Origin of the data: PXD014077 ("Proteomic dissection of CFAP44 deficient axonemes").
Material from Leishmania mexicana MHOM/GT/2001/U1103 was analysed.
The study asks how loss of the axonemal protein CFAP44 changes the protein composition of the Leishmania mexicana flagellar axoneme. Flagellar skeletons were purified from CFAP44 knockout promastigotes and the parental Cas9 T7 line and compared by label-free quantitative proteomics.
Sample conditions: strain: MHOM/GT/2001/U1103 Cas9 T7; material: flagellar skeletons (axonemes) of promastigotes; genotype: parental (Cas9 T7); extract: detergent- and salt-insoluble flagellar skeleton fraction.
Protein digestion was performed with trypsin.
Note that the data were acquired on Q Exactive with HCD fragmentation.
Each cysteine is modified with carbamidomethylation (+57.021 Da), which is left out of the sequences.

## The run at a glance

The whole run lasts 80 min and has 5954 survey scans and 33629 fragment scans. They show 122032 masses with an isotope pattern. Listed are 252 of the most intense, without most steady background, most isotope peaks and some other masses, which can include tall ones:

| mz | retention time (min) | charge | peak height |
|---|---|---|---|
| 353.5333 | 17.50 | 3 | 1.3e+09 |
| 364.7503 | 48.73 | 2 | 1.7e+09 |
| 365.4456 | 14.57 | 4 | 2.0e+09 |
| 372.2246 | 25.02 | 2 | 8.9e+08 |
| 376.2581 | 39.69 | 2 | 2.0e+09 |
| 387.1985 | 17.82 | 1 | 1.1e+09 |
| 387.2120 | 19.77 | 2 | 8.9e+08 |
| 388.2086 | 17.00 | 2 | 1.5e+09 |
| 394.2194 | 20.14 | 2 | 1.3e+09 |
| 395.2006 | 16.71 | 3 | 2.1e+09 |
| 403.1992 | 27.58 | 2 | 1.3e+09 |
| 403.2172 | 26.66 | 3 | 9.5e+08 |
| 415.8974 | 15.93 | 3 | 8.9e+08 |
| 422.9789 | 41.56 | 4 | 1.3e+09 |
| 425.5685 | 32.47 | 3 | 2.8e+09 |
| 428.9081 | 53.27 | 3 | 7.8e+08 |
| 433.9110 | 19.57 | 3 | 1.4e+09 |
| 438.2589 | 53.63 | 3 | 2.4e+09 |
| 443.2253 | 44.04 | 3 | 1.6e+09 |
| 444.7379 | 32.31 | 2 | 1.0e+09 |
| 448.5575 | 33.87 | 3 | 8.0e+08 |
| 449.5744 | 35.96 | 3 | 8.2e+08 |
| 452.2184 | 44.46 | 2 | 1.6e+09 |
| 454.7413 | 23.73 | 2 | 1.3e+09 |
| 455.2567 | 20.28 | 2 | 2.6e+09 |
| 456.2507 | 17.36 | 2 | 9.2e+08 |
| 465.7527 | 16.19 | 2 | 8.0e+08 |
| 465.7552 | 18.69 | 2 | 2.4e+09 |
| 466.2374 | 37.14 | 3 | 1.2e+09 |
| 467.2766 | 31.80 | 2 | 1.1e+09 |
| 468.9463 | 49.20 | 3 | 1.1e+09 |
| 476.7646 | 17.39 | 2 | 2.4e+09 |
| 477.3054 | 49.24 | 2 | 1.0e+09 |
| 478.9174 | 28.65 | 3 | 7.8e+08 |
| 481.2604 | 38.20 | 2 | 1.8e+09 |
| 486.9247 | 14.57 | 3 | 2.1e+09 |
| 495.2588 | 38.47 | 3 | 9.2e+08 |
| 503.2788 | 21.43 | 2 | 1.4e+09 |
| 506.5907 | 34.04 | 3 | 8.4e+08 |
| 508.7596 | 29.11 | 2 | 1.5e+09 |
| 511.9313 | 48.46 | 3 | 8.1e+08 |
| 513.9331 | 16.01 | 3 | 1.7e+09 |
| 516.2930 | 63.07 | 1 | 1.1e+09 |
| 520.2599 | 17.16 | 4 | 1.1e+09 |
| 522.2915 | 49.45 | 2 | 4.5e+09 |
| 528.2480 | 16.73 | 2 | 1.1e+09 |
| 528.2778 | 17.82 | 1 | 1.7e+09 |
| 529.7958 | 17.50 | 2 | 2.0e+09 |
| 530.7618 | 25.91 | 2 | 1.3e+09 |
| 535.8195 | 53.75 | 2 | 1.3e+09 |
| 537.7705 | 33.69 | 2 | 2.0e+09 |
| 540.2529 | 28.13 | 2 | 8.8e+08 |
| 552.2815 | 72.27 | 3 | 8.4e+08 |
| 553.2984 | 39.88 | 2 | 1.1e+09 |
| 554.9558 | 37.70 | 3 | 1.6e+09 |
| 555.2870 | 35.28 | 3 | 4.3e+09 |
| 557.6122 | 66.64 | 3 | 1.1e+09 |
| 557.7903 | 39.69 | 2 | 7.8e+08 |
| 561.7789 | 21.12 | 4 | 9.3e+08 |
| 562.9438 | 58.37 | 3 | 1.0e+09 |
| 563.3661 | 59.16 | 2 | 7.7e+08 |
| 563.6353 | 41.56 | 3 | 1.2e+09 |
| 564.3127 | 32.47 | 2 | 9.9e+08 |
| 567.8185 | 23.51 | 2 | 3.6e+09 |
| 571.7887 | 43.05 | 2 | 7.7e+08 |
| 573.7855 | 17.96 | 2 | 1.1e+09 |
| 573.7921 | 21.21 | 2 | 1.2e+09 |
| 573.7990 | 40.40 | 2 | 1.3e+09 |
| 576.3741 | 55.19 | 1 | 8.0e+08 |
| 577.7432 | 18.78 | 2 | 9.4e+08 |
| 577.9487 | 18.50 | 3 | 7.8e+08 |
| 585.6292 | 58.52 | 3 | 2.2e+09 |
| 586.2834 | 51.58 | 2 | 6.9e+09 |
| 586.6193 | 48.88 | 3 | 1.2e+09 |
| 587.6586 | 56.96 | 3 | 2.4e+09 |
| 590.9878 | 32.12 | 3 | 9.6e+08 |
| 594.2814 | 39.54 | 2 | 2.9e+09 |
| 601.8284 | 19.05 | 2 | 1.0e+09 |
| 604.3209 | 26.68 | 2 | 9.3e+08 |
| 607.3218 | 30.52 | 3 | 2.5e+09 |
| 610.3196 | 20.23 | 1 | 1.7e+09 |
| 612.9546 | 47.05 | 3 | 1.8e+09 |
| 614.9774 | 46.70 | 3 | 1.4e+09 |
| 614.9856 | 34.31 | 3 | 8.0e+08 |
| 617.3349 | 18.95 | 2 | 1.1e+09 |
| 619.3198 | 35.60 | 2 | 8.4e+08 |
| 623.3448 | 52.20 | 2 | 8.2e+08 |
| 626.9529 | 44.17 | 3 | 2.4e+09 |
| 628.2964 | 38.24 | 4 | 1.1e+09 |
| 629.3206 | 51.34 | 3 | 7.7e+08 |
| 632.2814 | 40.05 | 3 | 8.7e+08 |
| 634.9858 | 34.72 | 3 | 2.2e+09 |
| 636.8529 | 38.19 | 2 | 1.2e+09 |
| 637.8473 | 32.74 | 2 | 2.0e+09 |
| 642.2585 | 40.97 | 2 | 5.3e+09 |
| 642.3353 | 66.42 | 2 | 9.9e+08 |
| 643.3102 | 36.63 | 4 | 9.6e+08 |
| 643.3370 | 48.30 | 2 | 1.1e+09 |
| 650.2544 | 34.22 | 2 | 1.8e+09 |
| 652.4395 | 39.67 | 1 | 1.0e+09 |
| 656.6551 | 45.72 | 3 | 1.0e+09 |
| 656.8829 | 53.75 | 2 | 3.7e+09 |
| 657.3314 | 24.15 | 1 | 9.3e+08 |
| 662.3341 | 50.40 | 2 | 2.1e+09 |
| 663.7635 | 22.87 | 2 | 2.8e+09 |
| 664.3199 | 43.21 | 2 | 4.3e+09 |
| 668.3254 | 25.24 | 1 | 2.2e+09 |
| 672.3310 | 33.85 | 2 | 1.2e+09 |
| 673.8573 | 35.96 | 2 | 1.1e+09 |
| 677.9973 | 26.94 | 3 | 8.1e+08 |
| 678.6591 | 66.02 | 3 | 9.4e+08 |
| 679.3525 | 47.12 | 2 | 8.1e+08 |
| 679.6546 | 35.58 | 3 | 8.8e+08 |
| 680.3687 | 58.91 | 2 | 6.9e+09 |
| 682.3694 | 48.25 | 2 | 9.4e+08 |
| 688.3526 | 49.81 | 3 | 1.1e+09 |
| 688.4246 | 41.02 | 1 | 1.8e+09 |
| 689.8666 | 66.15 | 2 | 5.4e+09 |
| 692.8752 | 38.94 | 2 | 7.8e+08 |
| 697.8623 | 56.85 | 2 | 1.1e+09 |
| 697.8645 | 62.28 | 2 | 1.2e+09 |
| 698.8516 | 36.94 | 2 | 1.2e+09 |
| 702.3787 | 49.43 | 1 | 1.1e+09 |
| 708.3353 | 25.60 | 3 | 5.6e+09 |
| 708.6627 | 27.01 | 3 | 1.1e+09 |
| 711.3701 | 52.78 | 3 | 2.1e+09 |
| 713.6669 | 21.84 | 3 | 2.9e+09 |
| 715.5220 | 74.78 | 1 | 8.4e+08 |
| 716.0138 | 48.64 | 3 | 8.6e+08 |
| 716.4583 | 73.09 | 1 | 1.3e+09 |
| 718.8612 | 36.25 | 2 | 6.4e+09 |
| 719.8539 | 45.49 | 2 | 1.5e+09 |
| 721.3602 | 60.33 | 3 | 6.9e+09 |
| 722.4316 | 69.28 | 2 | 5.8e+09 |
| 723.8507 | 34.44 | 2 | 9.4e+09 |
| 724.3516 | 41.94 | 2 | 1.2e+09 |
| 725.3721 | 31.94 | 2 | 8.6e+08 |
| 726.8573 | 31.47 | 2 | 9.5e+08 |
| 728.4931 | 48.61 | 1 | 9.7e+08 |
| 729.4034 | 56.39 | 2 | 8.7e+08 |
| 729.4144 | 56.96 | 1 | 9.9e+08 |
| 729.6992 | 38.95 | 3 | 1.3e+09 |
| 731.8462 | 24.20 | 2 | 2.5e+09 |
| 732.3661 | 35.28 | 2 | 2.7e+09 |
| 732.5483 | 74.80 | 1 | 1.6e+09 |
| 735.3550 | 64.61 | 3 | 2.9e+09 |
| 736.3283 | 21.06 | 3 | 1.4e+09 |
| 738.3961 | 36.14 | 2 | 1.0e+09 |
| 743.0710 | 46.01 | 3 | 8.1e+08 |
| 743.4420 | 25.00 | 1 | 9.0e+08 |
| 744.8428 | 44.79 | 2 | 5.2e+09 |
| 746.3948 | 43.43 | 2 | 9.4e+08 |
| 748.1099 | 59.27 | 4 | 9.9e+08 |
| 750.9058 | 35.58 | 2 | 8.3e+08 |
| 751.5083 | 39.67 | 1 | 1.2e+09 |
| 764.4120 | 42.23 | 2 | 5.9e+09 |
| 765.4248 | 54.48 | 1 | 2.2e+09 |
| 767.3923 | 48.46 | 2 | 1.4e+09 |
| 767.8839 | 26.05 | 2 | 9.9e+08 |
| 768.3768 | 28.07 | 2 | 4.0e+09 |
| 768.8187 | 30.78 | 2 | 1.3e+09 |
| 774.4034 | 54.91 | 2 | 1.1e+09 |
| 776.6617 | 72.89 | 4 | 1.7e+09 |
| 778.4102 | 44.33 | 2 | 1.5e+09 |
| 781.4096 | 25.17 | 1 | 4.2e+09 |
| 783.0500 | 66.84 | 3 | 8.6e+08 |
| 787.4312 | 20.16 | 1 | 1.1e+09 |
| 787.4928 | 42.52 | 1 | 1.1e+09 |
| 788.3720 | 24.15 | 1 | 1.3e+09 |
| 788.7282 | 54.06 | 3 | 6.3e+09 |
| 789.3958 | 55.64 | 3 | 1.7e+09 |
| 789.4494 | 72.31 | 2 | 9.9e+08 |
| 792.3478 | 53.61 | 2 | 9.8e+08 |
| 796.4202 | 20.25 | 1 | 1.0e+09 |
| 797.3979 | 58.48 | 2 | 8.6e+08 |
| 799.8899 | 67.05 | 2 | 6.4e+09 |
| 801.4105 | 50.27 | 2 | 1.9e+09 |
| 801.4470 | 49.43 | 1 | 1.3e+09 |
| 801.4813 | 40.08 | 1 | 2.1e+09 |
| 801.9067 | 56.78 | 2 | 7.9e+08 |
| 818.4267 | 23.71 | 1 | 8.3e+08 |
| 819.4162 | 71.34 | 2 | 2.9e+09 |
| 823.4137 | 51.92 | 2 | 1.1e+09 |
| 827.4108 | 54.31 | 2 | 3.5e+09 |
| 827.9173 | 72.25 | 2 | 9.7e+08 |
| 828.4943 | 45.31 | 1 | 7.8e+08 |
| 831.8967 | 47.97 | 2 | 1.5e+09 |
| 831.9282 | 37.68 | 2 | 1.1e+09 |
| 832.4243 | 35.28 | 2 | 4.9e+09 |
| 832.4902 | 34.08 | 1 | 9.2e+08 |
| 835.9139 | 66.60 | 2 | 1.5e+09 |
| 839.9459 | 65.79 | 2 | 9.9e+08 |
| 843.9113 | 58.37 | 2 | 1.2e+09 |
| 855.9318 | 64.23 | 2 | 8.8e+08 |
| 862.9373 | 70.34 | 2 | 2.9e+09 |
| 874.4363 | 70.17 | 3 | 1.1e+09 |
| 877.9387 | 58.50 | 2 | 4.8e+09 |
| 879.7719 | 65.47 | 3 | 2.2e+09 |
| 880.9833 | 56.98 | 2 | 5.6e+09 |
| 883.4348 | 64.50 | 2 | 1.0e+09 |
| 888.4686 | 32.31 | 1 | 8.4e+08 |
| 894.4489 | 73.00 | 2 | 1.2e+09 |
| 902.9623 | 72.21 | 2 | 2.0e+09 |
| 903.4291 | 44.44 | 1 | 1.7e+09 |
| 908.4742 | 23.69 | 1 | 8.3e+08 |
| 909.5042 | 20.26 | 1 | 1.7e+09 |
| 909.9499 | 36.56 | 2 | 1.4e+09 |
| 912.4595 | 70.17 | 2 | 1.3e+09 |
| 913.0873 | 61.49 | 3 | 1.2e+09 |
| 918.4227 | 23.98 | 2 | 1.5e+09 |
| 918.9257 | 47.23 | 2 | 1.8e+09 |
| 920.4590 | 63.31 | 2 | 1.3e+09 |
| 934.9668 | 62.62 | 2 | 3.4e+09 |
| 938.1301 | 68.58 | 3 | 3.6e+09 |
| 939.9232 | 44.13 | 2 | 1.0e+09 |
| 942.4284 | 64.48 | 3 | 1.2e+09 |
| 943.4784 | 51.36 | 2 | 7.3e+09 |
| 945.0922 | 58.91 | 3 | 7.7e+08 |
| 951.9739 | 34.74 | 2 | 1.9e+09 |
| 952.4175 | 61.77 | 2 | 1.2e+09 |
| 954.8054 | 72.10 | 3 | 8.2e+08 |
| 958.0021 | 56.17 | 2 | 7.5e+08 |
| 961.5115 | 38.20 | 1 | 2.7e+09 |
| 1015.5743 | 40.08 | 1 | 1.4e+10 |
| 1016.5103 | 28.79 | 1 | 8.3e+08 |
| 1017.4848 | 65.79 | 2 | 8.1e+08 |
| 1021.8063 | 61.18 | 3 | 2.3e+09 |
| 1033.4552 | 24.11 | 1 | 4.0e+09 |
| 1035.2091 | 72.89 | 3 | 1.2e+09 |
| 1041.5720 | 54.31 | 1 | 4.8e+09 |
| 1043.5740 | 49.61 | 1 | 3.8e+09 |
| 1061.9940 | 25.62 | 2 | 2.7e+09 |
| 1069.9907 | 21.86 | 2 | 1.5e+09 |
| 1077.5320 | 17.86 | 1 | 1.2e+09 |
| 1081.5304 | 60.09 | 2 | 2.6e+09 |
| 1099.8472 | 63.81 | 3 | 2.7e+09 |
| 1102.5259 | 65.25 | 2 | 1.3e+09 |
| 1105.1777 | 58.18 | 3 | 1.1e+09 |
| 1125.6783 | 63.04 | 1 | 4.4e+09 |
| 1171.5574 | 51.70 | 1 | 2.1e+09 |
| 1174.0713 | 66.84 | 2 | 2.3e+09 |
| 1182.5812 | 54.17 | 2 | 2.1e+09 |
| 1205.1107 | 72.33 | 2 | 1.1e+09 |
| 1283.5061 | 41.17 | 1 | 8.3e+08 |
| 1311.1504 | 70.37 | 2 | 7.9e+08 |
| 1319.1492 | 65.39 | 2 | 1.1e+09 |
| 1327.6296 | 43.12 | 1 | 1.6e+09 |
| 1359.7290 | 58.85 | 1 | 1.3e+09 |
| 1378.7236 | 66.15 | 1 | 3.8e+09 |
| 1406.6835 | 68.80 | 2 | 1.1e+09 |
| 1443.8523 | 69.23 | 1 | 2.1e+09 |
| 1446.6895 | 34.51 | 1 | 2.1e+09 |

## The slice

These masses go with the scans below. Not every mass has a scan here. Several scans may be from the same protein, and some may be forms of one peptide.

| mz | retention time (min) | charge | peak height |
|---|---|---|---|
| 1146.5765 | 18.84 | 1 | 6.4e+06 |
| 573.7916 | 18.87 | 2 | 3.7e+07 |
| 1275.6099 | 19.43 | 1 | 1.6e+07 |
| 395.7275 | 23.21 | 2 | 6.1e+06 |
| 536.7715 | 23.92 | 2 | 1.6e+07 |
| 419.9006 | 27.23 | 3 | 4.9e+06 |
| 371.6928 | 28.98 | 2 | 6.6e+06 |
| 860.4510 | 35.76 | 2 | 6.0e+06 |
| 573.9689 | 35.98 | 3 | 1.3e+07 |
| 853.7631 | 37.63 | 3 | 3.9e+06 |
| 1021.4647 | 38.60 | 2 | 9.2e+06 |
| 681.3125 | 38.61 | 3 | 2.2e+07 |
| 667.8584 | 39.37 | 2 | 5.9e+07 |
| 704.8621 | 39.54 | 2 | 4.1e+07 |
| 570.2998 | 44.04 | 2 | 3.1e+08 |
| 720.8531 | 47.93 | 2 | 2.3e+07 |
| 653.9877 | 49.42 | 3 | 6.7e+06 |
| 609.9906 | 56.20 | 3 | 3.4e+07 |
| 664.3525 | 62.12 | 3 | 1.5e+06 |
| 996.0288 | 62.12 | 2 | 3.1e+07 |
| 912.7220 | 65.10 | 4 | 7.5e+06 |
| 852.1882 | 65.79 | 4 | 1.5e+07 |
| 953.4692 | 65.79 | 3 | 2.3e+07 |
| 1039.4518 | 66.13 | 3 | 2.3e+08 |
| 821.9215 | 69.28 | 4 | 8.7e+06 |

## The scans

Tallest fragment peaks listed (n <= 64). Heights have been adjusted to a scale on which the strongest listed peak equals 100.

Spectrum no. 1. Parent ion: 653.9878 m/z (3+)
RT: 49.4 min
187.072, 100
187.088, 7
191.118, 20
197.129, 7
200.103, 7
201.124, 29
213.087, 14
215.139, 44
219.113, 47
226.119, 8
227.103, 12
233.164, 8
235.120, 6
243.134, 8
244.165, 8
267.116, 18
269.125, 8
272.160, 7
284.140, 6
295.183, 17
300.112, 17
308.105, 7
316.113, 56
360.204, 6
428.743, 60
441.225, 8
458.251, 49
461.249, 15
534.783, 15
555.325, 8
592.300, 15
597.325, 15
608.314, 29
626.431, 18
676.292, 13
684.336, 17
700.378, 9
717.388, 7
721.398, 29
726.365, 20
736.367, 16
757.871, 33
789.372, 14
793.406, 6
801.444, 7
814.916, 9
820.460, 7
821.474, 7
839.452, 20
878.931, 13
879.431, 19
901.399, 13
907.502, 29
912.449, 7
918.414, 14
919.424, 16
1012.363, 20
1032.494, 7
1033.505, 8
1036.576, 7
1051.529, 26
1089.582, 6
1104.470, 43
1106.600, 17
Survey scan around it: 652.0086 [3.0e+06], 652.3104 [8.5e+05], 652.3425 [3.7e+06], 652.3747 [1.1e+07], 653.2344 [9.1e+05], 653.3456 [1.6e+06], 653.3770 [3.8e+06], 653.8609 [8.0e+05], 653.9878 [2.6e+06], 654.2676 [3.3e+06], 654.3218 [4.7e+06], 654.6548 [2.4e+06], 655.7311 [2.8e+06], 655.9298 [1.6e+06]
Peptide candidates: {"GEELFCRPDLERPWR": "fairly high"}
Protein: adenylate cyclase (LMXM_05_0050, E9AKA9)
What each peak is: b2 (187.07) | y6++ (428.74) | b3 (316.11) | y3 (458.25) | internal EL-CO (215.14) | b9 (1104.47) | y11-NH3++ (757.87) | y8-NH3 (1051.53) | y6-NH3 (839.45) | y5-NH3 (726.37) | y13-NH3++ isotope (879.43) | y10-NH3++ (684.34) | y4-NH3 (597.33) | y8++ (534.78) | internal PD (213.09) | y13-NH3++ (878.93) | internal EL (243.13) | y3-NH3 (441.23) | internal FC (308.11) | internal PW (284.14)

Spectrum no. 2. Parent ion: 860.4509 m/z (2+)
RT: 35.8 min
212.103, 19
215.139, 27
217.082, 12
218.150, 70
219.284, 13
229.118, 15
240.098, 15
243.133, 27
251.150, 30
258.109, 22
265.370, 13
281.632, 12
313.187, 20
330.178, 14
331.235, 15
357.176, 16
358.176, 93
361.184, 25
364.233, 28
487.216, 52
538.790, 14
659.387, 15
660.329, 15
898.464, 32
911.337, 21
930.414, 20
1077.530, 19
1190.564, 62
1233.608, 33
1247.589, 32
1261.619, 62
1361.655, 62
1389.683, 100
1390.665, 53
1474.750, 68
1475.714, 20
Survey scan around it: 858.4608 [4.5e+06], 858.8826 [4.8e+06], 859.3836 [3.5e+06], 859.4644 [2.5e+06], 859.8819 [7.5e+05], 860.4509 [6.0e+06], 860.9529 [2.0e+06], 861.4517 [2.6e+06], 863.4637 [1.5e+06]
Peptide candidates: {"IEEQRIEYEAQLAK": "fairly high"}
Protein: adenylate cyclase (LMXM_05_0050, E9AKA9)
What each peak is: b11 (1389.68) | y2 (218.15) | b10 (1261.62) | b9 (1190.56) | a10 (1233.61) | b7 (898.46) | a2 (215.14) | b2 (243.13) | internal AQL (313.19) | y3 (331.24)

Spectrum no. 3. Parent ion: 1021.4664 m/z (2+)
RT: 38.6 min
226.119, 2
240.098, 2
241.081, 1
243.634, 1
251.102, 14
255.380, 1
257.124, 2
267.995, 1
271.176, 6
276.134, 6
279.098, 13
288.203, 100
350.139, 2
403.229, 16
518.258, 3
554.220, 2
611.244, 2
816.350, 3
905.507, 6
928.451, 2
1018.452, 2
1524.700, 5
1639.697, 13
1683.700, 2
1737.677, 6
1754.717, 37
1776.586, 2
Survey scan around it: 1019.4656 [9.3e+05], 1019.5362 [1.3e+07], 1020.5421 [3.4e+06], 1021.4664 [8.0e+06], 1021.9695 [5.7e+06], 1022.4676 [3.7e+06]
Peptide candidates: {"DYFQQQEASAAREDDLR": "fairly high"}
Protein: adenylate cyclase (LMXM_05_0050, E9AKA9)
What each peak is: y2 (288.20) | b15 (1754.72) | y3 (403.23) | a2 (251.10) | b2 (279.10) | b14 (1639.70) | b15-NH3 (1737.68) | y2-NH3 (271.18) | internal FQ (276.13) | y4 (518.26) | internal QQ (257.12) | y8-NH3 (928.45) | b4 (554.22)

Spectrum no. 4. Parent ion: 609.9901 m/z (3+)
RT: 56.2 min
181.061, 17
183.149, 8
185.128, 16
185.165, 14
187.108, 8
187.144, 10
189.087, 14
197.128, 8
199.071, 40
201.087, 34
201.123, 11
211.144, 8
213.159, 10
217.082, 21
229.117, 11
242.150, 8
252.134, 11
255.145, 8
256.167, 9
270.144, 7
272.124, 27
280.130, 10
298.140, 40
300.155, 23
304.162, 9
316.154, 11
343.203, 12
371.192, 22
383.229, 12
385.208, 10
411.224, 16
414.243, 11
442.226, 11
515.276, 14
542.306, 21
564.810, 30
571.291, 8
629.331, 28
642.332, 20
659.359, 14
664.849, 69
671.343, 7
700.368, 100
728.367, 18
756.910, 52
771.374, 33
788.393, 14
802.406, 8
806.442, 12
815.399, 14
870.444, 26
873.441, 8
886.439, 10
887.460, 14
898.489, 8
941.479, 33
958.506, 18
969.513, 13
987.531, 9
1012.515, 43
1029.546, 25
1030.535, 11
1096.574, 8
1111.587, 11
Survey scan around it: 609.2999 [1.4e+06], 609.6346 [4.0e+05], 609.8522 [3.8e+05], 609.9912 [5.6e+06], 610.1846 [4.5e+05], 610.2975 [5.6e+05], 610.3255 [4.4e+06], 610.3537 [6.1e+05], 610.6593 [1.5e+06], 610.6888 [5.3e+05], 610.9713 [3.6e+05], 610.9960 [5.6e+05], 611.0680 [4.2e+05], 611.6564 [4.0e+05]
Peptide candidates: {"ESVLAAEVAAVEAQRER": "high"}
Protein: adenylate cyclase (LMXM_05_0050, E9AKA9)
What each peak is: y13++ (700.37) | y12++ (664.85) | y14++ (756.91) | y9-NH3 (1012.52) | b3-H2O (298.14) | b2-H2O (199.07) | internal AE (201.09) | y6-NH3 (771.37) | y10++ (564.81) | y11++ (629.33) | internal AAE (272.12) | y9 (1029.55) | internal AEV (300.16) | internal AAEV (371.19) | b2 (217.08) | y5-NH3 (642.33) | y8 (958.51) | b4-H2O (411.22) | internal LA (185.13) | y5 (659.36) | a2 (189.09) | internal VL-CO (185.17) | y9++ (515.28) | y15++ (806.44) | y10-NH3 (1111.59) | internal EV-CO (201.12) | internal EV (229.12) | b3 (316.15) | internal LAAE (385.21) | internal VL (213.16) | internal LAA (256.17) | y2 (304.16) | y4-NH3 (571.29) | internal SV (187.11) | internal VAA (242.15)

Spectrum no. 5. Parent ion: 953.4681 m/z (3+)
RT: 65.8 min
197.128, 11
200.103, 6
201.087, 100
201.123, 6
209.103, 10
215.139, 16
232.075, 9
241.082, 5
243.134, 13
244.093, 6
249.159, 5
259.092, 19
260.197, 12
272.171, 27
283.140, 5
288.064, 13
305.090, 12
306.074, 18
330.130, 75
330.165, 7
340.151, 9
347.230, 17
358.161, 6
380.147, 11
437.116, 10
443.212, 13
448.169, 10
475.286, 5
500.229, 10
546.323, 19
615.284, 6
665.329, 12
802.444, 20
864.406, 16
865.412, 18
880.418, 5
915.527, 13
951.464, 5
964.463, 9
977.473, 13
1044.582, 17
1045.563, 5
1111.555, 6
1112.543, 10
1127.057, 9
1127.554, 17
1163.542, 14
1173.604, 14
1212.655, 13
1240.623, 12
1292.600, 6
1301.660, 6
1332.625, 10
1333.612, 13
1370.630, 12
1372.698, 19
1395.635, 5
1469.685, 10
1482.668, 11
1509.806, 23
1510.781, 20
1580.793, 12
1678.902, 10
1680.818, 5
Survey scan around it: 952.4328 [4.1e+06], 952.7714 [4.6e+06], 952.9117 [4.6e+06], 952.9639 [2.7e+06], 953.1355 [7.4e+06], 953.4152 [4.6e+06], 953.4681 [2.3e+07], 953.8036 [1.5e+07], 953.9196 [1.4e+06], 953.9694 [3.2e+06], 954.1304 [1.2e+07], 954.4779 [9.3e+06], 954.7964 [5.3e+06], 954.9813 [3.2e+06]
Peptide candidates: {"AEELYTDLQDVAHAQEELGAQAQSIK isolated at M+1": "medium", "AEELYTDLQ(deam)DVAHAQEELGAQAQSIK": "very low"}
Deamidation and a 13C precursor both add about 1 Da.
Protein: adenylate cyclase (LMXM_05_0050, E9AKA9)
What each peak is (top candidate): b2 (201.09) | b3 (330.13) | y8 (802.44) | y13 (1372.70) | y5 (546.32) | y3 (347.23) | y10 (1044.58) | y11 (1173.60) | y9 (915.53) | b4 (443.21) | y2 (260.20) | y15 (1580.79) | internal YTD (380.15) | internal TDL (330.17) | y12 (1301.66) | y4 (475.29)

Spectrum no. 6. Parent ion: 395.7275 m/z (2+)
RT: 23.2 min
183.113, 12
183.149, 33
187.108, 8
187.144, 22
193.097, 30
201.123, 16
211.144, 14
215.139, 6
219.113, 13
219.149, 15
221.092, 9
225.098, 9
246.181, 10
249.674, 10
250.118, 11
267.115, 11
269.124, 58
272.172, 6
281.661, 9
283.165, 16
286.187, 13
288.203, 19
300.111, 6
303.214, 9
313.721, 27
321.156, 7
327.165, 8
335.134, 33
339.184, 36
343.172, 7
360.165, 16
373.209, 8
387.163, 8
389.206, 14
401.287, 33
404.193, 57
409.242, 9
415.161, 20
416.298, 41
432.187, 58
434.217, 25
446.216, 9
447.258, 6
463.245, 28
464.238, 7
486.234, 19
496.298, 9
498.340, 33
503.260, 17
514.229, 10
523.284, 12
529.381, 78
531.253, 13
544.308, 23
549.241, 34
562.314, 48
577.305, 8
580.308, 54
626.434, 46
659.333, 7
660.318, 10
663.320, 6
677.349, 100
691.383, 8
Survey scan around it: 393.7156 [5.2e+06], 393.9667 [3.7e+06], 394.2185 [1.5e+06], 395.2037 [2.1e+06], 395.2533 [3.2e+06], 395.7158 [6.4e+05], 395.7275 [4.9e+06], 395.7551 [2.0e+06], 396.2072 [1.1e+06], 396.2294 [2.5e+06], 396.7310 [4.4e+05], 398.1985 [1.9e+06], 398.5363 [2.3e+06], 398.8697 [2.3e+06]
Peptide candidates: {"IPGNYVK": "fairly high"}
Protein: adenylate cyclase (LMXM_05_0050, E9AKA9)
What each peak is: y5 (580.31) | y6++ (339.18) | a2 (183.15) | b2 (211.14) | y4 (523.28) | y2 (246.18) | y3 (409.24)

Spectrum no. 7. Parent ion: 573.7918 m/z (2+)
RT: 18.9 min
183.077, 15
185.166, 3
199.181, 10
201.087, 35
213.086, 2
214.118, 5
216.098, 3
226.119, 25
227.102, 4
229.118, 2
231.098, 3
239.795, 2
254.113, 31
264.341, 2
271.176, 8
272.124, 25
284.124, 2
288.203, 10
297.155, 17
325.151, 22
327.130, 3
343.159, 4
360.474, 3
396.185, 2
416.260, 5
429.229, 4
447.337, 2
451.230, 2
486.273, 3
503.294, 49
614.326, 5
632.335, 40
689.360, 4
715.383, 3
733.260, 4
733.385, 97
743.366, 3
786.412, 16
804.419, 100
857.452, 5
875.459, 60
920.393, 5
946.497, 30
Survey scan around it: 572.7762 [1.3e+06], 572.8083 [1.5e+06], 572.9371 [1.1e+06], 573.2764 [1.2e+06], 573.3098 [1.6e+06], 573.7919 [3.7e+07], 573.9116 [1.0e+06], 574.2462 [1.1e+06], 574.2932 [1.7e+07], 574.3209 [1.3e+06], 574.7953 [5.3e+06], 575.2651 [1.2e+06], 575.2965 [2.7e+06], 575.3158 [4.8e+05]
Peptide candidates: {"EAAAATESQIR": "high"}
Protein: adenylate cyclase (LMXM_05_0050, E9AKA9)
What each peak is: y7 (804.42) | y6 (733.39) | y8 (875.46) | y4 (503.29) | y5 (632.34) | b2 (201.09) | b3-H2O (254.11) | y9 (946.50) | b3 (272.12) | b4-H2O (325.15) | y7-H2O (786.41) | b2-H2O (183.08) | y2 (288.20) | y2-NH3 (271.18) | y3 (416.26) | y5-H2O (614.33) | internal AAA (214.12) | y8-H2O (857.45) | y8-H2O++ (429.23) | b4 (343.16) | internal SQ (216.10) | internal TE (231.10) | b5-H2O (396.19) | internal TE-H2O (213.09)

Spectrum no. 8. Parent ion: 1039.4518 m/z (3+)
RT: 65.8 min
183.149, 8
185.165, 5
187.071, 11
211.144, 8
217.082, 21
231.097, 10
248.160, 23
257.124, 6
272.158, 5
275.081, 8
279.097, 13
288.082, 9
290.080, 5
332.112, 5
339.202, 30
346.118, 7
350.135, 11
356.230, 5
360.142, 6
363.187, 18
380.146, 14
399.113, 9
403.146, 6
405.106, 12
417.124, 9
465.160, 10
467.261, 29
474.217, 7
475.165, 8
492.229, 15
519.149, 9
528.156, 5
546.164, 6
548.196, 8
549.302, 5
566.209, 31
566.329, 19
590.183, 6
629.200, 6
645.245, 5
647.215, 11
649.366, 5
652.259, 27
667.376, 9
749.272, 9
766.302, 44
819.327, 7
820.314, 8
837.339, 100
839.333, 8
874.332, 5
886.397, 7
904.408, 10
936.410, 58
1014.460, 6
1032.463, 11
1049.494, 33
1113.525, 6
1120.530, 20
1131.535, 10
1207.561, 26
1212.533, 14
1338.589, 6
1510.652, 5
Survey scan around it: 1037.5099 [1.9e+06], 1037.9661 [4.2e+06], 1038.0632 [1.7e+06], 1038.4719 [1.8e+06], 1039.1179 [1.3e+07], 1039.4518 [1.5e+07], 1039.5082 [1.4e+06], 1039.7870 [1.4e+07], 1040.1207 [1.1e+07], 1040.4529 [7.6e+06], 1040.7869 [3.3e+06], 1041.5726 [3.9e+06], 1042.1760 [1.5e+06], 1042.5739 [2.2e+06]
Peptide candidates: no confident match
A peptide near this m/z would explain some peaks: DAYDTPLQQVTEEDGDMSALVANCEDTK [z=3] - b2 (187.07) | y2 (248.16) | b3 (350.14) | y3 (363.19) | b4 (465.16) | y4 (492.23) | b5 (566.21) | y5 (652.26) | y6 (766.30) | y7 (837.34) | b8 (904.41) | y8 (936.41) | b9 (1032.46) | y9 (1049.49) | y10 (1120.53) | b10 (1131.54) | y11 (1207.56) | y14 (1510.65)

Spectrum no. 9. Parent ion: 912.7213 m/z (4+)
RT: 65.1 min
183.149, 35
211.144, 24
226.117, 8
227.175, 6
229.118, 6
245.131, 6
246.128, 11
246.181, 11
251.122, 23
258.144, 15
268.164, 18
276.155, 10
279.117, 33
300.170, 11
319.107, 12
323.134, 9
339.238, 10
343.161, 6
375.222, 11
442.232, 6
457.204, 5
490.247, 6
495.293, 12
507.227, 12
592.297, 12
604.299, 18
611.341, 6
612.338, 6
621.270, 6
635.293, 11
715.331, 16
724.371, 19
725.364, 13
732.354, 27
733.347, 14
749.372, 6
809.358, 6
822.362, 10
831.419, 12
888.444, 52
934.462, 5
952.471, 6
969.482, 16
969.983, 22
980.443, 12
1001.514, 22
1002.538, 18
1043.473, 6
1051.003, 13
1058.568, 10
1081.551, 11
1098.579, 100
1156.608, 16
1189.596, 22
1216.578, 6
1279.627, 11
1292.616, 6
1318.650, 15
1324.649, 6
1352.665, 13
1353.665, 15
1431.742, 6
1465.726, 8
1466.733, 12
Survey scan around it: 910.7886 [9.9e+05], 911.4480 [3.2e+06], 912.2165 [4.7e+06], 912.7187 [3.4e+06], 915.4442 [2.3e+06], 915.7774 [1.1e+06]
Peptide candidates: {"MFLDNKPLVSASPHAGSNAYLLGYPLGVQNDVEK isolated at M+3": "high"}
Protein: Transmembrane 9 superfamily member (LMXM_33_3660, E9B5F7)
What each peak is: y10 (1098.58) | y8 (888.44) | internal PL-CO (183.15) | b2 (279.12) | y6 (732.35) | internal PL (211.14) | a2 (251.12) | b19++ isotope (969.98) | y9 (1001.51) | internal PLG (268.16) | y5 (604.30) | y6-NH3 (715.33) | b19++ (969.48) | y12 (1318.65) | y2-H2O (258.14) | b20++ (1051.00) | internal PLGVQ (495.29) | y7 (831.42) | b4 (507.23) | y10-NH3 (1081.55) | y3 (375.22) | y2 (276.16) | b9 (1058.57) | internal KPL (339.24) | internal LD (229.12) | internal LL (227.18) | b5 (621.27) | b6 (749.37) | y4 (490.25) | internal LDN (343.16) | y13 (1431.74) | internal VQND (457.20)

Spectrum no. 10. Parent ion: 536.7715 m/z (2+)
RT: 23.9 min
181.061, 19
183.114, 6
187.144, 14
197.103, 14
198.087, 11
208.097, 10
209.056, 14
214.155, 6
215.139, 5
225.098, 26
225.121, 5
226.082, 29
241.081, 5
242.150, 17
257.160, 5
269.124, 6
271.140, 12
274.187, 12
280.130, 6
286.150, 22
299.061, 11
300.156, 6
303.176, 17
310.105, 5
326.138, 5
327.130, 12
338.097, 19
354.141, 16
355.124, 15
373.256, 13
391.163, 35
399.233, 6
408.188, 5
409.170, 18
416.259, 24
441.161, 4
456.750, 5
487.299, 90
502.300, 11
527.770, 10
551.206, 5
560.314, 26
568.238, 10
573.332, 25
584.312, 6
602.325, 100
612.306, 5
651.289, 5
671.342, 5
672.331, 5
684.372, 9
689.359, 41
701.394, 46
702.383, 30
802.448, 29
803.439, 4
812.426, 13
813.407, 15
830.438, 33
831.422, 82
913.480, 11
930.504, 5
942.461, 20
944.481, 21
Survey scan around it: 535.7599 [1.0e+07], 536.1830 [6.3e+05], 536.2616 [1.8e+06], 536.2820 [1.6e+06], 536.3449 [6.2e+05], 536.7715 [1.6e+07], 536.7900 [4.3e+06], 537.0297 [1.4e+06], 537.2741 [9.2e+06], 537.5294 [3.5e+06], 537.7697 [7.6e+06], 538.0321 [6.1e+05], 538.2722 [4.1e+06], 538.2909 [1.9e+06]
Peptide candidates: {"QNEVDALQR": "high"}
Protein: adenylate cyclase (LMXM_05_0050, E9AKA9)
What each peak is: y5 (602.33) | y4 (487.30) | y6 (701.39) | y7 (830.44) | b2-NH3 (226.08) | b2-H2O (225.10) | y3 (416.26) | y2-NH3 (286.15) | y8 (944.48) | y2 (303.18) | internal LQ (242.15) | b3-H2O (354.14) | b3-NH3 (355.12) | y7-NH3 (813.41) | y7-H2O (812.43) | b5-H2O (568.24) | prec-H2O++ (527.77) | y6-NH3 (684.37) | internal DAL (300.16) | y3-NH3 (399.23) | internal LQ-CO (214.16) | y5-H2O (584.31)
Apparently also in the isolation window: AAQLESQGLR [z=2] - b3 (271.14) | y5 (560.31) | y6 (689.36) | y7 (802.45) | y8 (930.50)

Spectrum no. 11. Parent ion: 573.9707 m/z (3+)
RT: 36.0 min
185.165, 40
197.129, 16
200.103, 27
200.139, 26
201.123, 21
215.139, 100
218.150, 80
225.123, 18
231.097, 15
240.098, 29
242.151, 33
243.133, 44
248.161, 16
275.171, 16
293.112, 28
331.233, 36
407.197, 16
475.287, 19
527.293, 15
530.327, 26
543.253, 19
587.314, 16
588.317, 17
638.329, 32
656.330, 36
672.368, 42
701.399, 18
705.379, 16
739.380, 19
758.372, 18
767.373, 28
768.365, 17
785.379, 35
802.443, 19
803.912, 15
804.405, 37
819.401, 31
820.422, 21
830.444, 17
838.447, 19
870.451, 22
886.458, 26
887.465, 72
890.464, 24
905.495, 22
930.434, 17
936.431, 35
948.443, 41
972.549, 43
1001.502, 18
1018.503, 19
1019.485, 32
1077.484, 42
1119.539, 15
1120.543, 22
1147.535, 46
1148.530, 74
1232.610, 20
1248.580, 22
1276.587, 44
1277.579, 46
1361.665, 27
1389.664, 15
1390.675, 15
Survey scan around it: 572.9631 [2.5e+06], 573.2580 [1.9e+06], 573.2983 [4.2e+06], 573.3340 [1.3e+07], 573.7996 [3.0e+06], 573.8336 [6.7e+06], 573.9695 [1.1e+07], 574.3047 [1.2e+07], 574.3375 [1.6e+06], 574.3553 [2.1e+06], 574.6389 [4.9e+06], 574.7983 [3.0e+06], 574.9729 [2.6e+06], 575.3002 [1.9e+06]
The same neutral mass as scan 2, at another charge and at about the same time. Shared peaks include scan 2's b2, b11, y2 and y3.
Peptide candidates: {"IEEQRIEYEAQLAK": "fairly high"}
Protein: adenylate cyclase (LMXM_05_0050, E9AKA9)
What each peak is: a2 (215.14) | y2 (218.15) | b2 (243.13) | b5 (656.33) | y3 (331.23) | b5-H2O (638.33) | a11 (1361.67) | y2-H2O (200.14) | y5 (530.33) | y2-NH3 (201.12) | internal EEQR (543.25) | y12++ (739.38) | b2-H2O (225.12) | y13++ (803.91) | b11 isotope (1390.68) | internal EQRI (527.29) | b11 (1389.66)

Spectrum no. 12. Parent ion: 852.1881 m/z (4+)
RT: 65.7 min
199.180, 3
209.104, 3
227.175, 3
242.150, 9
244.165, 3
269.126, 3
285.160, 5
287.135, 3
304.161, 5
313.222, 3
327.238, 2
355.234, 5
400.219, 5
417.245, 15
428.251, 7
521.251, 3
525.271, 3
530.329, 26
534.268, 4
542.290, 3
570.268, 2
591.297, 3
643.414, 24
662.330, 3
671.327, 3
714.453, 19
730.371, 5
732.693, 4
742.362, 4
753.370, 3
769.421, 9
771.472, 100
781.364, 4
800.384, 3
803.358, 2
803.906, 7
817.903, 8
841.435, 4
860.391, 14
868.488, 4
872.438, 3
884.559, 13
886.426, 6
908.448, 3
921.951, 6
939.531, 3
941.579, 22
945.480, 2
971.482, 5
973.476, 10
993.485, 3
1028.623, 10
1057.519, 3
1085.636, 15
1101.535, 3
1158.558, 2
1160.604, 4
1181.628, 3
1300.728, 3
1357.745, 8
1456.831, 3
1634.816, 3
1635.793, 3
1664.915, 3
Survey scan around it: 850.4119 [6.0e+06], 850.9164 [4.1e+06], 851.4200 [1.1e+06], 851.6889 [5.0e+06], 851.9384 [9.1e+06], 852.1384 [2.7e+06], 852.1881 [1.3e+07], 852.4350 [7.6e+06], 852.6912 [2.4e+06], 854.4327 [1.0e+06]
Peptide candidates: unassigned

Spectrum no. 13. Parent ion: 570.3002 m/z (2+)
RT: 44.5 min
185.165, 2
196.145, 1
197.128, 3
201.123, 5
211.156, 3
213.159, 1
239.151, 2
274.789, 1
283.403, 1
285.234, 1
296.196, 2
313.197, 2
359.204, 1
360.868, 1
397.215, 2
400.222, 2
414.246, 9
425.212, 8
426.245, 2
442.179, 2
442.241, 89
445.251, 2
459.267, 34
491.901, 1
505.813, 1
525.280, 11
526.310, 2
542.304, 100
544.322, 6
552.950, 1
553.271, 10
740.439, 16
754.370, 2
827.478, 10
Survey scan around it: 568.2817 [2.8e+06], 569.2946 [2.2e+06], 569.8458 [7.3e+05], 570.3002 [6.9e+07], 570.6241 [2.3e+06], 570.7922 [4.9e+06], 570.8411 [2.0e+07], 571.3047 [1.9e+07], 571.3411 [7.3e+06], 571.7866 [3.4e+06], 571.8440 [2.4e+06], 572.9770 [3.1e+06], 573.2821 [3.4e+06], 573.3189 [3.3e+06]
Peptide candidates: no confident match

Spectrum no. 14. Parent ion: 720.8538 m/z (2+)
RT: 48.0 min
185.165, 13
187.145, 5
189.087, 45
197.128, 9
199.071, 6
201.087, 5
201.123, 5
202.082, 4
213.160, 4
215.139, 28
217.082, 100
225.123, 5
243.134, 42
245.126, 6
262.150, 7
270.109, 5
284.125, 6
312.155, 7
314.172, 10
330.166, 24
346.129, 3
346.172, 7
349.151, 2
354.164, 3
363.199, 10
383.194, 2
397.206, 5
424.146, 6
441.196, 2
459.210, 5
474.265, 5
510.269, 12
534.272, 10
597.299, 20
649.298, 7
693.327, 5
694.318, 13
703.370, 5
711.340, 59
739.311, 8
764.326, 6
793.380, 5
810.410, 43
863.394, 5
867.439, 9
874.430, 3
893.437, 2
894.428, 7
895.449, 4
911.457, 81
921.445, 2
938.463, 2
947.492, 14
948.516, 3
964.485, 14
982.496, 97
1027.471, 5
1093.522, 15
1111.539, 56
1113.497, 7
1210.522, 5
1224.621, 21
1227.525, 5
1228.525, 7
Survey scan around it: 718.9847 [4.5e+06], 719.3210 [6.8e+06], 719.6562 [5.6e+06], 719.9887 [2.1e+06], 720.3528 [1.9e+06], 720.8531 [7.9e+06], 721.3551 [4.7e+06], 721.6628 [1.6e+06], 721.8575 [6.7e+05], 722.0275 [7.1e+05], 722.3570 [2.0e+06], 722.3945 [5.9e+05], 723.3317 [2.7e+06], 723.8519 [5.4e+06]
Peptide candidates: {"SELEATVNSFTSR": "high"}
Protein: adenylate cyclase (LMXM_05_0050, E9AKA9)
What each peak is: b2 (217.08) | y9 (982.50) | y8 (911.46) | y6 (711.34) | y10 (1111.54) | a2 (189.09) | y7 (810.41) | internal EL (243.13) | internal EL-CO (215.14) | b3 (330.17) | y11 (1224.62) | y5 (597.30) | y10-H2O (1093.52) | y9-H2O (964.49) | y6-NH3 (694.32) | y4 (510.27) | y3 (363.20) | internal LEA (314.17) | y8-NH3 (894.43) | y2 (262.15) | b3-H2O (312.16) | y3-NH3 (346.17) | b2-H2O (199.07) | y2-NH3 (245.13) | internal EL-H2O (225.12) | internal EA (201.09) | y6-H2O (693.33) | y7-NH3 (793.38) | b4 (459.21) | internal TV (201.12) | internal NS (202.08) | internal NSF (349.15) | b4-H2O (441.20)

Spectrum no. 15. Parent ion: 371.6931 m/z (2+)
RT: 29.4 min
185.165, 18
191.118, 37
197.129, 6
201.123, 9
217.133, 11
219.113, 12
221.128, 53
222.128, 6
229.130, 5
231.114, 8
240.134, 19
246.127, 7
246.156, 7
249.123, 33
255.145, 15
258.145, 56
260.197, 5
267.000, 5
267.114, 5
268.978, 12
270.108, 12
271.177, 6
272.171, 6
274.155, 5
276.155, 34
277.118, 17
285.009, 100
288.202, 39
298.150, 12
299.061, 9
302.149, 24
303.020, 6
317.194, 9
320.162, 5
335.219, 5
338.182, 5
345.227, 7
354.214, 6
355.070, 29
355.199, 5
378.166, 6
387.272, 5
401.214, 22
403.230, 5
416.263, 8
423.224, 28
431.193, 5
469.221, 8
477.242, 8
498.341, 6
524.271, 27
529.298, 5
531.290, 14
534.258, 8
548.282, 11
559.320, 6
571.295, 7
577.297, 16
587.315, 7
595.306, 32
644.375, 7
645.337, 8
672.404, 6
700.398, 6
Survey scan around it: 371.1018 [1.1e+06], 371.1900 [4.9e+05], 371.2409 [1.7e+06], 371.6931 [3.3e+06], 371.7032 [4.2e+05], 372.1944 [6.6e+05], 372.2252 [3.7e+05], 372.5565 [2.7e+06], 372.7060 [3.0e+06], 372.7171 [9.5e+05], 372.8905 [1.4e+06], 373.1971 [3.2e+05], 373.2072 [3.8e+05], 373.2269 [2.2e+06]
Peptide candidates: unidentified

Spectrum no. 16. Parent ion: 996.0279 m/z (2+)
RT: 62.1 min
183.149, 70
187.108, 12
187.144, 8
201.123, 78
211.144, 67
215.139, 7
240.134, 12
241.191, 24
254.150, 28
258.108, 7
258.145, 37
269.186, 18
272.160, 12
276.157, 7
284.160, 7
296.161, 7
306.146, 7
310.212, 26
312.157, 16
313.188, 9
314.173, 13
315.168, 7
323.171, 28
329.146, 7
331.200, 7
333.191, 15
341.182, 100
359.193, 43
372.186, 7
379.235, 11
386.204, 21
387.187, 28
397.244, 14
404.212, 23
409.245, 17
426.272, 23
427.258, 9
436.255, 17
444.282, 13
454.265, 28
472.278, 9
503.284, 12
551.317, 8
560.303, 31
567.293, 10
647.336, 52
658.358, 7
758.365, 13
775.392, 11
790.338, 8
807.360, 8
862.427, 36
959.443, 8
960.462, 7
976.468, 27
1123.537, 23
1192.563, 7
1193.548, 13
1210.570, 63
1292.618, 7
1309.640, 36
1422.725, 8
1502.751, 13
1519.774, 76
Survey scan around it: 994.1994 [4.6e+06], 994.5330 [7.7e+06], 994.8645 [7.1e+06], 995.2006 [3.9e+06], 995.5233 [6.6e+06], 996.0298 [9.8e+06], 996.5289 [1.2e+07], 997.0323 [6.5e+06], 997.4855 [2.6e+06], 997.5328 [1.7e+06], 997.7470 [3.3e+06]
Peptide candidates: {"SLGTLPIVSFNSQSGVQEK": "high"}
Protein: adenylate cyclase (LMXM_05_0050, E9AKA9)
What each peak is: b4-H2O (341.18) | b2 (201.12) | y14 (1519.77) | internal LP-CO (183.15) | internal LP (211.14) | y11 (1210.57) | y6 (647.34) | b4 (359.19) | b3 (258.15) | y12 (1309.64) | y8 (862.43) | y5 (560.30) | b5-H2O (454.27) | y3-NH3 (387.19) | internal LGT-H2O (254.15) | y9 (976.47) | internal PIV (310.21) | y10 (1123.54) | y3 (404.21) | y3-H2O (386.20) | internal PIVS (397.24) | y14-NH3 (1502.75) | y7-NH3 (758.37) | a5 (444.28) | y11-NH3 (1193.55) | b3-H2O (240.13) | internal VS (187.11) | internal LGT (272.16) | y4 (503.28) | y7 (775.39) | b5 (472.28) | y9-NH3 (959.44) | internal TL-CO (187.14) | y13 (1422.73) | b6-H2O (551.32) | y2 (276.16) | a4 (331.20) | internal TL (215.14) | internal PIVSFN (658.36) | y12-NH3 (1292.62) | internal QSGV (372.19) | y11-H2O (1192.56) | internal QE (258.11)

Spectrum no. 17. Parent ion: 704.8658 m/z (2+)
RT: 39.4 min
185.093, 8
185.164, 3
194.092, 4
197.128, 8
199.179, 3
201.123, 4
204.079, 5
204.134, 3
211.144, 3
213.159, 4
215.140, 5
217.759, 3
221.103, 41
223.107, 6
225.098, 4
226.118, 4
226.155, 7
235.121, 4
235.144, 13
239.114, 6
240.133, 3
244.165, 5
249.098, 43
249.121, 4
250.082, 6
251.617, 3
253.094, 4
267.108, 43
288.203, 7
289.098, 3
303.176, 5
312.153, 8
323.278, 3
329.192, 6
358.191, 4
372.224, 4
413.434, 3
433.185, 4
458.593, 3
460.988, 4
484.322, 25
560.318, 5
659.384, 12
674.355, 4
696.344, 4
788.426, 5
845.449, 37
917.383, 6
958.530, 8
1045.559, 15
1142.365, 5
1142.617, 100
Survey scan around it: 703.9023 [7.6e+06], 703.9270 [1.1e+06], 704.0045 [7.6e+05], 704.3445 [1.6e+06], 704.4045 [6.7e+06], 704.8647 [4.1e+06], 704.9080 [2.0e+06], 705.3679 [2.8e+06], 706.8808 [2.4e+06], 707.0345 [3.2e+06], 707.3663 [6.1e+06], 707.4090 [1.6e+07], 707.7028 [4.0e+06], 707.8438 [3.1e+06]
Peptide candidates: {"EHPSIGEVLTGNR": "high"}
Protein: Transmembrane 9 superfamily member (LMXM_33_3660, E9B5F7)
What each peak is: y11 (1142.62) | b2-H2O (249.10) | b2 (267.11) | y8 (845.45) | y10 (1045.56) | y6 (659.38) | internal LT-H2O (197.13) | y9 (958.53) | internal PS (185.09) | a2 (239.11) | y5 (560.32) | internal LT (215.14) | y7 (788.43) | internal SI (201.12) | internal VL (213.16) | prec-NH3++ (696.34) | internal HP (235.12) | b4-H2O (433.19) | internal VL-CO (185.16)

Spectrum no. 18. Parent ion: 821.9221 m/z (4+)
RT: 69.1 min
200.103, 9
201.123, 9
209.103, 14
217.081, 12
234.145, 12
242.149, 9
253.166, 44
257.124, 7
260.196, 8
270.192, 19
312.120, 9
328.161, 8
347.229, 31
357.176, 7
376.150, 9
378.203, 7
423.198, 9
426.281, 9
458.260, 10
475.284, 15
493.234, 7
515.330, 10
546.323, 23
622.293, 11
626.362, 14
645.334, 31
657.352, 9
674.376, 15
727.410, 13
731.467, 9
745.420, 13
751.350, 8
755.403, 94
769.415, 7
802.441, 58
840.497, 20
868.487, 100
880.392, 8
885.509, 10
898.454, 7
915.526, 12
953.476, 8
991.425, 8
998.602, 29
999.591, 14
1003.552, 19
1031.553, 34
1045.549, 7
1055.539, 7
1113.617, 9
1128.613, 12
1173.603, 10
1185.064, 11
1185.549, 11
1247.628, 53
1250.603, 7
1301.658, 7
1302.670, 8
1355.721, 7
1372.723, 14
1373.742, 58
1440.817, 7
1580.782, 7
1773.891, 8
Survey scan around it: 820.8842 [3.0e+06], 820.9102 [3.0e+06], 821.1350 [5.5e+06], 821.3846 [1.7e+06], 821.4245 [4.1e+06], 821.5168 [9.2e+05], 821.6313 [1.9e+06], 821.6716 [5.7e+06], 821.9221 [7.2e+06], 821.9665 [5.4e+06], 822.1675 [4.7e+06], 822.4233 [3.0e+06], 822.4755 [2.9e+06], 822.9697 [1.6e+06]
Peptide candidates: {"VAVRAEELYTDLQDVAHAQEELGAQAQSIK isolated at M+2": "fairly high"}
Protein: adenylate cyclase (LMXM_05_0050, E9AKA9)
What each peak is: b8 (868.49) | b7 (755.40) | y8 (802.44) | b11 (1247.63) | b9 (1031.55) | y3 (347.23) | y5 (546.32) | a8 (840.50) | a9 (1003.55) | y6 (674.38) | y4 (475.28) | b6 (626.36) | y13 (1372.72) | internal AH (209.10) | y7-H2O (727.41) | y7 (745.42) | internal TD (217.08) | y9 (915.53) | y11 (1173.60) | y9++ (458.26) | y6-NH3 (657.35) | internal AQ (200.10) | b4 (426.28) | internal SI (201.12) | internal LQ (242.15) | internal DVAH (423.20) | y12 isotope (1302.67) | internal QAQ (328.16) | b16 (1773.89) | y2 (260.20) | y18-NH3++ (953.48) | y12 (1301.66) | internal DLQ (357.18) | internal GAQ (257.12) | b19++ (1055.54) | y15 (1580.78) | b7++ (378.20)

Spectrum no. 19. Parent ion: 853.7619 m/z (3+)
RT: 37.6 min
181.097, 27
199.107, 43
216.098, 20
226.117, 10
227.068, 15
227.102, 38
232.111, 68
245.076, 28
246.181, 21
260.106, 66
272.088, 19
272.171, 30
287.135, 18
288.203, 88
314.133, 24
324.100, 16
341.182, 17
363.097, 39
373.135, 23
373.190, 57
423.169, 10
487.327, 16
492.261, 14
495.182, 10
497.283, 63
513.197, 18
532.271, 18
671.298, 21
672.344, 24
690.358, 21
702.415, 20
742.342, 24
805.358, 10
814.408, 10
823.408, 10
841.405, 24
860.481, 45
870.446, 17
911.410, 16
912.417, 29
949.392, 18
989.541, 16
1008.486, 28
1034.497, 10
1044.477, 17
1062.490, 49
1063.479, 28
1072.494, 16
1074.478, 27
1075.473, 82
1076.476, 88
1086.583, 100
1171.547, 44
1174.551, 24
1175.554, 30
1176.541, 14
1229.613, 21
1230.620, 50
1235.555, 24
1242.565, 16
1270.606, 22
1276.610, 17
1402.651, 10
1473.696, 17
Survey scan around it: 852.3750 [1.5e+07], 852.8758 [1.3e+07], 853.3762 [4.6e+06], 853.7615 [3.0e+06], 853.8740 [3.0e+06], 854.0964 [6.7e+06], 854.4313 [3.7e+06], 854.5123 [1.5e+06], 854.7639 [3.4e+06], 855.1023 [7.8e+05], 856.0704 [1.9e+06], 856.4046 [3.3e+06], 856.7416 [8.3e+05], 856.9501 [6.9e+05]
Peptide candidates: {"AGEDPTPHGSLPTAAAPESASQAAVVK": "fairly high"}
Protein: non-specific serine/threonine protein kinase (LMXM_07_0160, E9AL26)
What each peak is: y11 (1086.58) | b11 (1062.49) | y9 (860.48) | b23-H2O++ (1063.48) | b18-H2O++ (841.41) | internal DPT (314.13) | b4 (373.14) | y2 (246.18) | y7 (702.42) | internal ASQ (287.14) | b10 (949.39) | b16 (1473.70) | internal PTAA (341.18) | b11-H2O (1044.48) | b23++ (1072.49) | y5 (487.33) | b13-H2O (1242.57) | y10 (989.54) | b15 (1402.65) | a11 (1034.50) | b8 (805.36)

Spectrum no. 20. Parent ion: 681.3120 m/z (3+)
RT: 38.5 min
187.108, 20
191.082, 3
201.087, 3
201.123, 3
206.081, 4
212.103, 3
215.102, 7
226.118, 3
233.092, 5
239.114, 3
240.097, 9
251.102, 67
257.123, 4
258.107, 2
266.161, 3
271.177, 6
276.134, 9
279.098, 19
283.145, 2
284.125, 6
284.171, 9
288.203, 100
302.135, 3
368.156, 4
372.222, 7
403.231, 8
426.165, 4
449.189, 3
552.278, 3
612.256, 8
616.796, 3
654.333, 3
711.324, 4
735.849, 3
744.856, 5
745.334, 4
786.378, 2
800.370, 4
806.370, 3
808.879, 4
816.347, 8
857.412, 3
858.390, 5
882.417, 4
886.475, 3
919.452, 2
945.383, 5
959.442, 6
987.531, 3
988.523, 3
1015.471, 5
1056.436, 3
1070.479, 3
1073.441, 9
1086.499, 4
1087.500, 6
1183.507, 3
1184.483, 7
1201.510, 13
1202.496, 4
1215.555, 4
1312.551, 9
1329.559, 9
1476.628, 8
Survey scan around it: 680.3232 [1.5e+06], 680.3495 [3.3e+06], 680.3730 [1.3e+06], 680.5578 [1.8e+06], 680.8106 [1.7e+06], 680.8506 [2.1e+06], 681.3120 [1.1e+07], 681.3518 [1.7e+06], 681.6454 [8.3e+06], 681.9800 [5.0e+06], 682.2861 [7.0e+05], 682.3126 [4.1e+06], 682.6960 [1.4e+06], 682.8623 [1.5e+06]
Same neutral mass as scan 3, in a different charge state and at about the same time. Shared peaks include scan 3's b2, y2 and y3.
Peptide candidates: {"DYFQQQEASAAREDDLR": "fairly high"}
Protein: adenylate cyclase (LMXM_05_0050, E9AKA9)
What each peak is: y2 (288.20) | a2 (251.10) | b2 (279.10) | internal FQ (276.13) | internal QE-H2O (240.10) | y3 (403.23) | y2-NH3 (271.18) | y13++ (744.86) | y9-NH3 (1015.47) | internal QQ (257.12) | y15++ (882.42) | y14++ (808.88) | b3 (426.17) | y14-NH3++ (800.37) | y11-NH3 (1215.56) | y13-H2O++ (735.85) | internal EA (201.09) | y7-NH3 (857.41) | y10++ (552.28) | y11++ (616.80) | y6-NH3 (786.38) | internal QE (258.11)

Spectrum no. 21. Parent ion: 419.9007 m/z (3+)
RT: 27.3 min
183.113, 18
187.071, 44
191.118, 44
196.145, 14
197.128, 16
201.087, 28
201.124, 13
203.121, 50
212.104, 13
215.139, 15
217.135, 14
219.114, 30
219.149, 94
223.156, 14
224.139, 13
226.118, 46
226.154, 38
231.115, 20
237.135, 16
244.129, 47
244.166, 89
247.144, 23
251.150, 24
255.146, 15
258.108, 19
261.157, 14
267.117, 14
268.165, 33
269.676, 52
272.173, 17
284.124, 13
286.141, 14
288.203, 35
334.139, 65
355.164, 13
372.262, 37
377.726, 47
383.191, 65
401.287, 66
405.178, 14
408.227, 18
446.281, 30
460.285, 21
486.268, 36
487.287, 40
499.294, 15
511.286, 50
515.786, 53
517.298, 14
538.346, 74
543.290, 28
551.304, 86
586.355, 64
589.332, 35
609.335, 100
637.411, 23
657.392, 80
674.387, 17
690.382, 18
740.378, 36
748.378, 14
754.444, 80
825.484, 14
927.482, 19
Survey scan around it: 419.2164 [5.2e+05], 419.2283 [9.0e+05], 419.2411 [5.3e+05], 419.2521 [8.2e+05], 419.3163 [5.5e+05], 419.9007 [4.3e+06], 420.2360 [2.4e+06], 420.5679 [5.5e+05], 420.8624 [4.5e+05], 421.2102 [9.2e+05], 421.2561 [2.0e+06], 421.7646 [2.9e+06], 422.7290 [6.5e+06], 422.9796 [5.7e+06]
Peptide candidates: {"VFADAPAVDKPK": "high"}
Protein: Small GTP-binding protein Rab28 (LMXM_29_1710, E9B0U3)
What each peak is: a2 (219.15) | y2 (244.17) | y6 (657.39) | y7 (754.44) | internal FAD (334.14) | internal PAVD (383.19) | y5 (586.36) | internal PAVDK (511.29) | y7++ (377.73) | y4 (487.29) | y2-H2O (226.15) | y3 (372.26) | internal PAV (268.17) | b2 (247.14) | internal ADA (258.11) | internal AVD (286.14) | internal FADA (405.18) | y8 (825.48) | internal DAP (284.12) | internal ADAP (355.16)

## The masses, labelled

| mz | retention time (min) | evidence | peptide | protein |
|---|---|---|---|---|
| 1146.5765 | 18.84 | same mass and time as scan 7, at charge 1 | EAAAATESQIR | adenylate cyclase (E9AKA9) |
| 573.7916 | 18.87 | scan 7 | EAAAATESQIR | adenylate cyclase (E9AKA9) |
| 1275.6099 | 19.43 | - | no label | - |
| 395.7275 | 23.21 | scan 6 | IPGNYVK | adenylate cyclase (E9AKA9) |
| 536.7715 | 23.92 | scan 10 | QNEVDALQR | adenylate cyclase (E9AKA9) |
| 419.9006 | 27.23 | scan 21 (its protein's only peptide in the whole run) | VFADAPAVDKPK | Small GTP-binding protein Rab28 (E9B0U3) (rests on one peptide) |
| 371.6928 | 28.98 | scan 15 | no label | - |
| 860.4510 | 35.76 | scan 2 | IEEQRIEYEAQLAK | adenylate cyclase (E9AKA9) |
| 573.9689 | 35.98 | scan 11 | IEEQRIEYEAQLAK | adenylate cyclase (E9AKA9) |
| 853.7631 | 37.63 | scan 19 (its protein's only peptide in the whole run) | AGEDPTPHGSLPTAAAPESASQAAVVK | non-specific serine/threonine protein kinase (E9AL26) (rests on one peptide) |
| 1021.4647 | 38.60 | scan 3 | DYFQQQEASAAREDDLR | adenylate cyclase (E9AKA9) |
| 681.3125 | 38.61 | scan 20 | DYFQQQEASAAREDDLR | adenylate cyclase (E9AKA9) |
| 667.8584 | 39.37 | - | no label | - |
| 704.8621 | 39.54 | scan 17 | EHPSIGEVLTGNR | Transmembrane 9 superfamily member (E9B5F7) |
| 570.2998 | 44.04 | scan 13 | no label | - |
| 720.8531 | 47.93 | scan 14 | SELEATVNSFTSR | adenylate cyclase (E9AKA9) |
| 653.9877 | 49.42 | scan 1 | GEELFCRPDLERPWR | adenylate cyclase (E9AKA9) |
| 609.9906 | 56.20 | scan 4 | ESVLAAEVAAVEAQRER | adenylate cyclase (E9AKA9) |
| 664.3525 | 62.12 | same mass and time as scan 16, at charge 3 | SLGTLPIVSFNSQSGVQEK | adenylate cyclase (E9AKA9) |
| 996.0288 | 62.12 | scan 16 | SLGTLPIVSFNSQSGVQEK | adenylate cyclase (E9AKA9) |
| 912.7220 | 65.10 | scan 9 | MFLDNKPLVSASPHAGSNAYLLGYPLGVQNDVEK isolated at M+3 | Transmembrane 9 superfamily member (E9B5F7) |
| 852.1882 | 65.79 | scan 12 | no label | - |
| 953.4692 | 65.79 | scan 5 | AEELYTDLQDVAHAQEELGAQAQSIK isolated at M+1 (uncertain) | adenylate cyclase (E9AKA9) |
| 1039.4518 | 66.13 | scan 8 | no label | - |
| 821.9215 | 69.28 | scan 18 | VAVRAEELYTDLQDVAHAQEELGAQAQSIK isolated at M+2 | adenylate cyclase (E9AKA9) |

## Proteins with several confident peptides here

- Scans 1, 2, 3, 4, 5, 6, 7, 10, 11, 14, 16, 18 and 20: 11 peptides of adenylate cyclase (LMXM_05_0050, E9AKA9). These scans cover residues 18-24, 32-46, 104-112, 123-133, 240-253, 400-412, 612-630, 667-683 and 738-784 of its 841 residues.
- Scans 9 and 17: 2 peptides of Transmembrane 9 superfamily member (LMXM_33_3660, E9B5F7). These scans cover residues 84-96 and 140-173 of its 637 residues.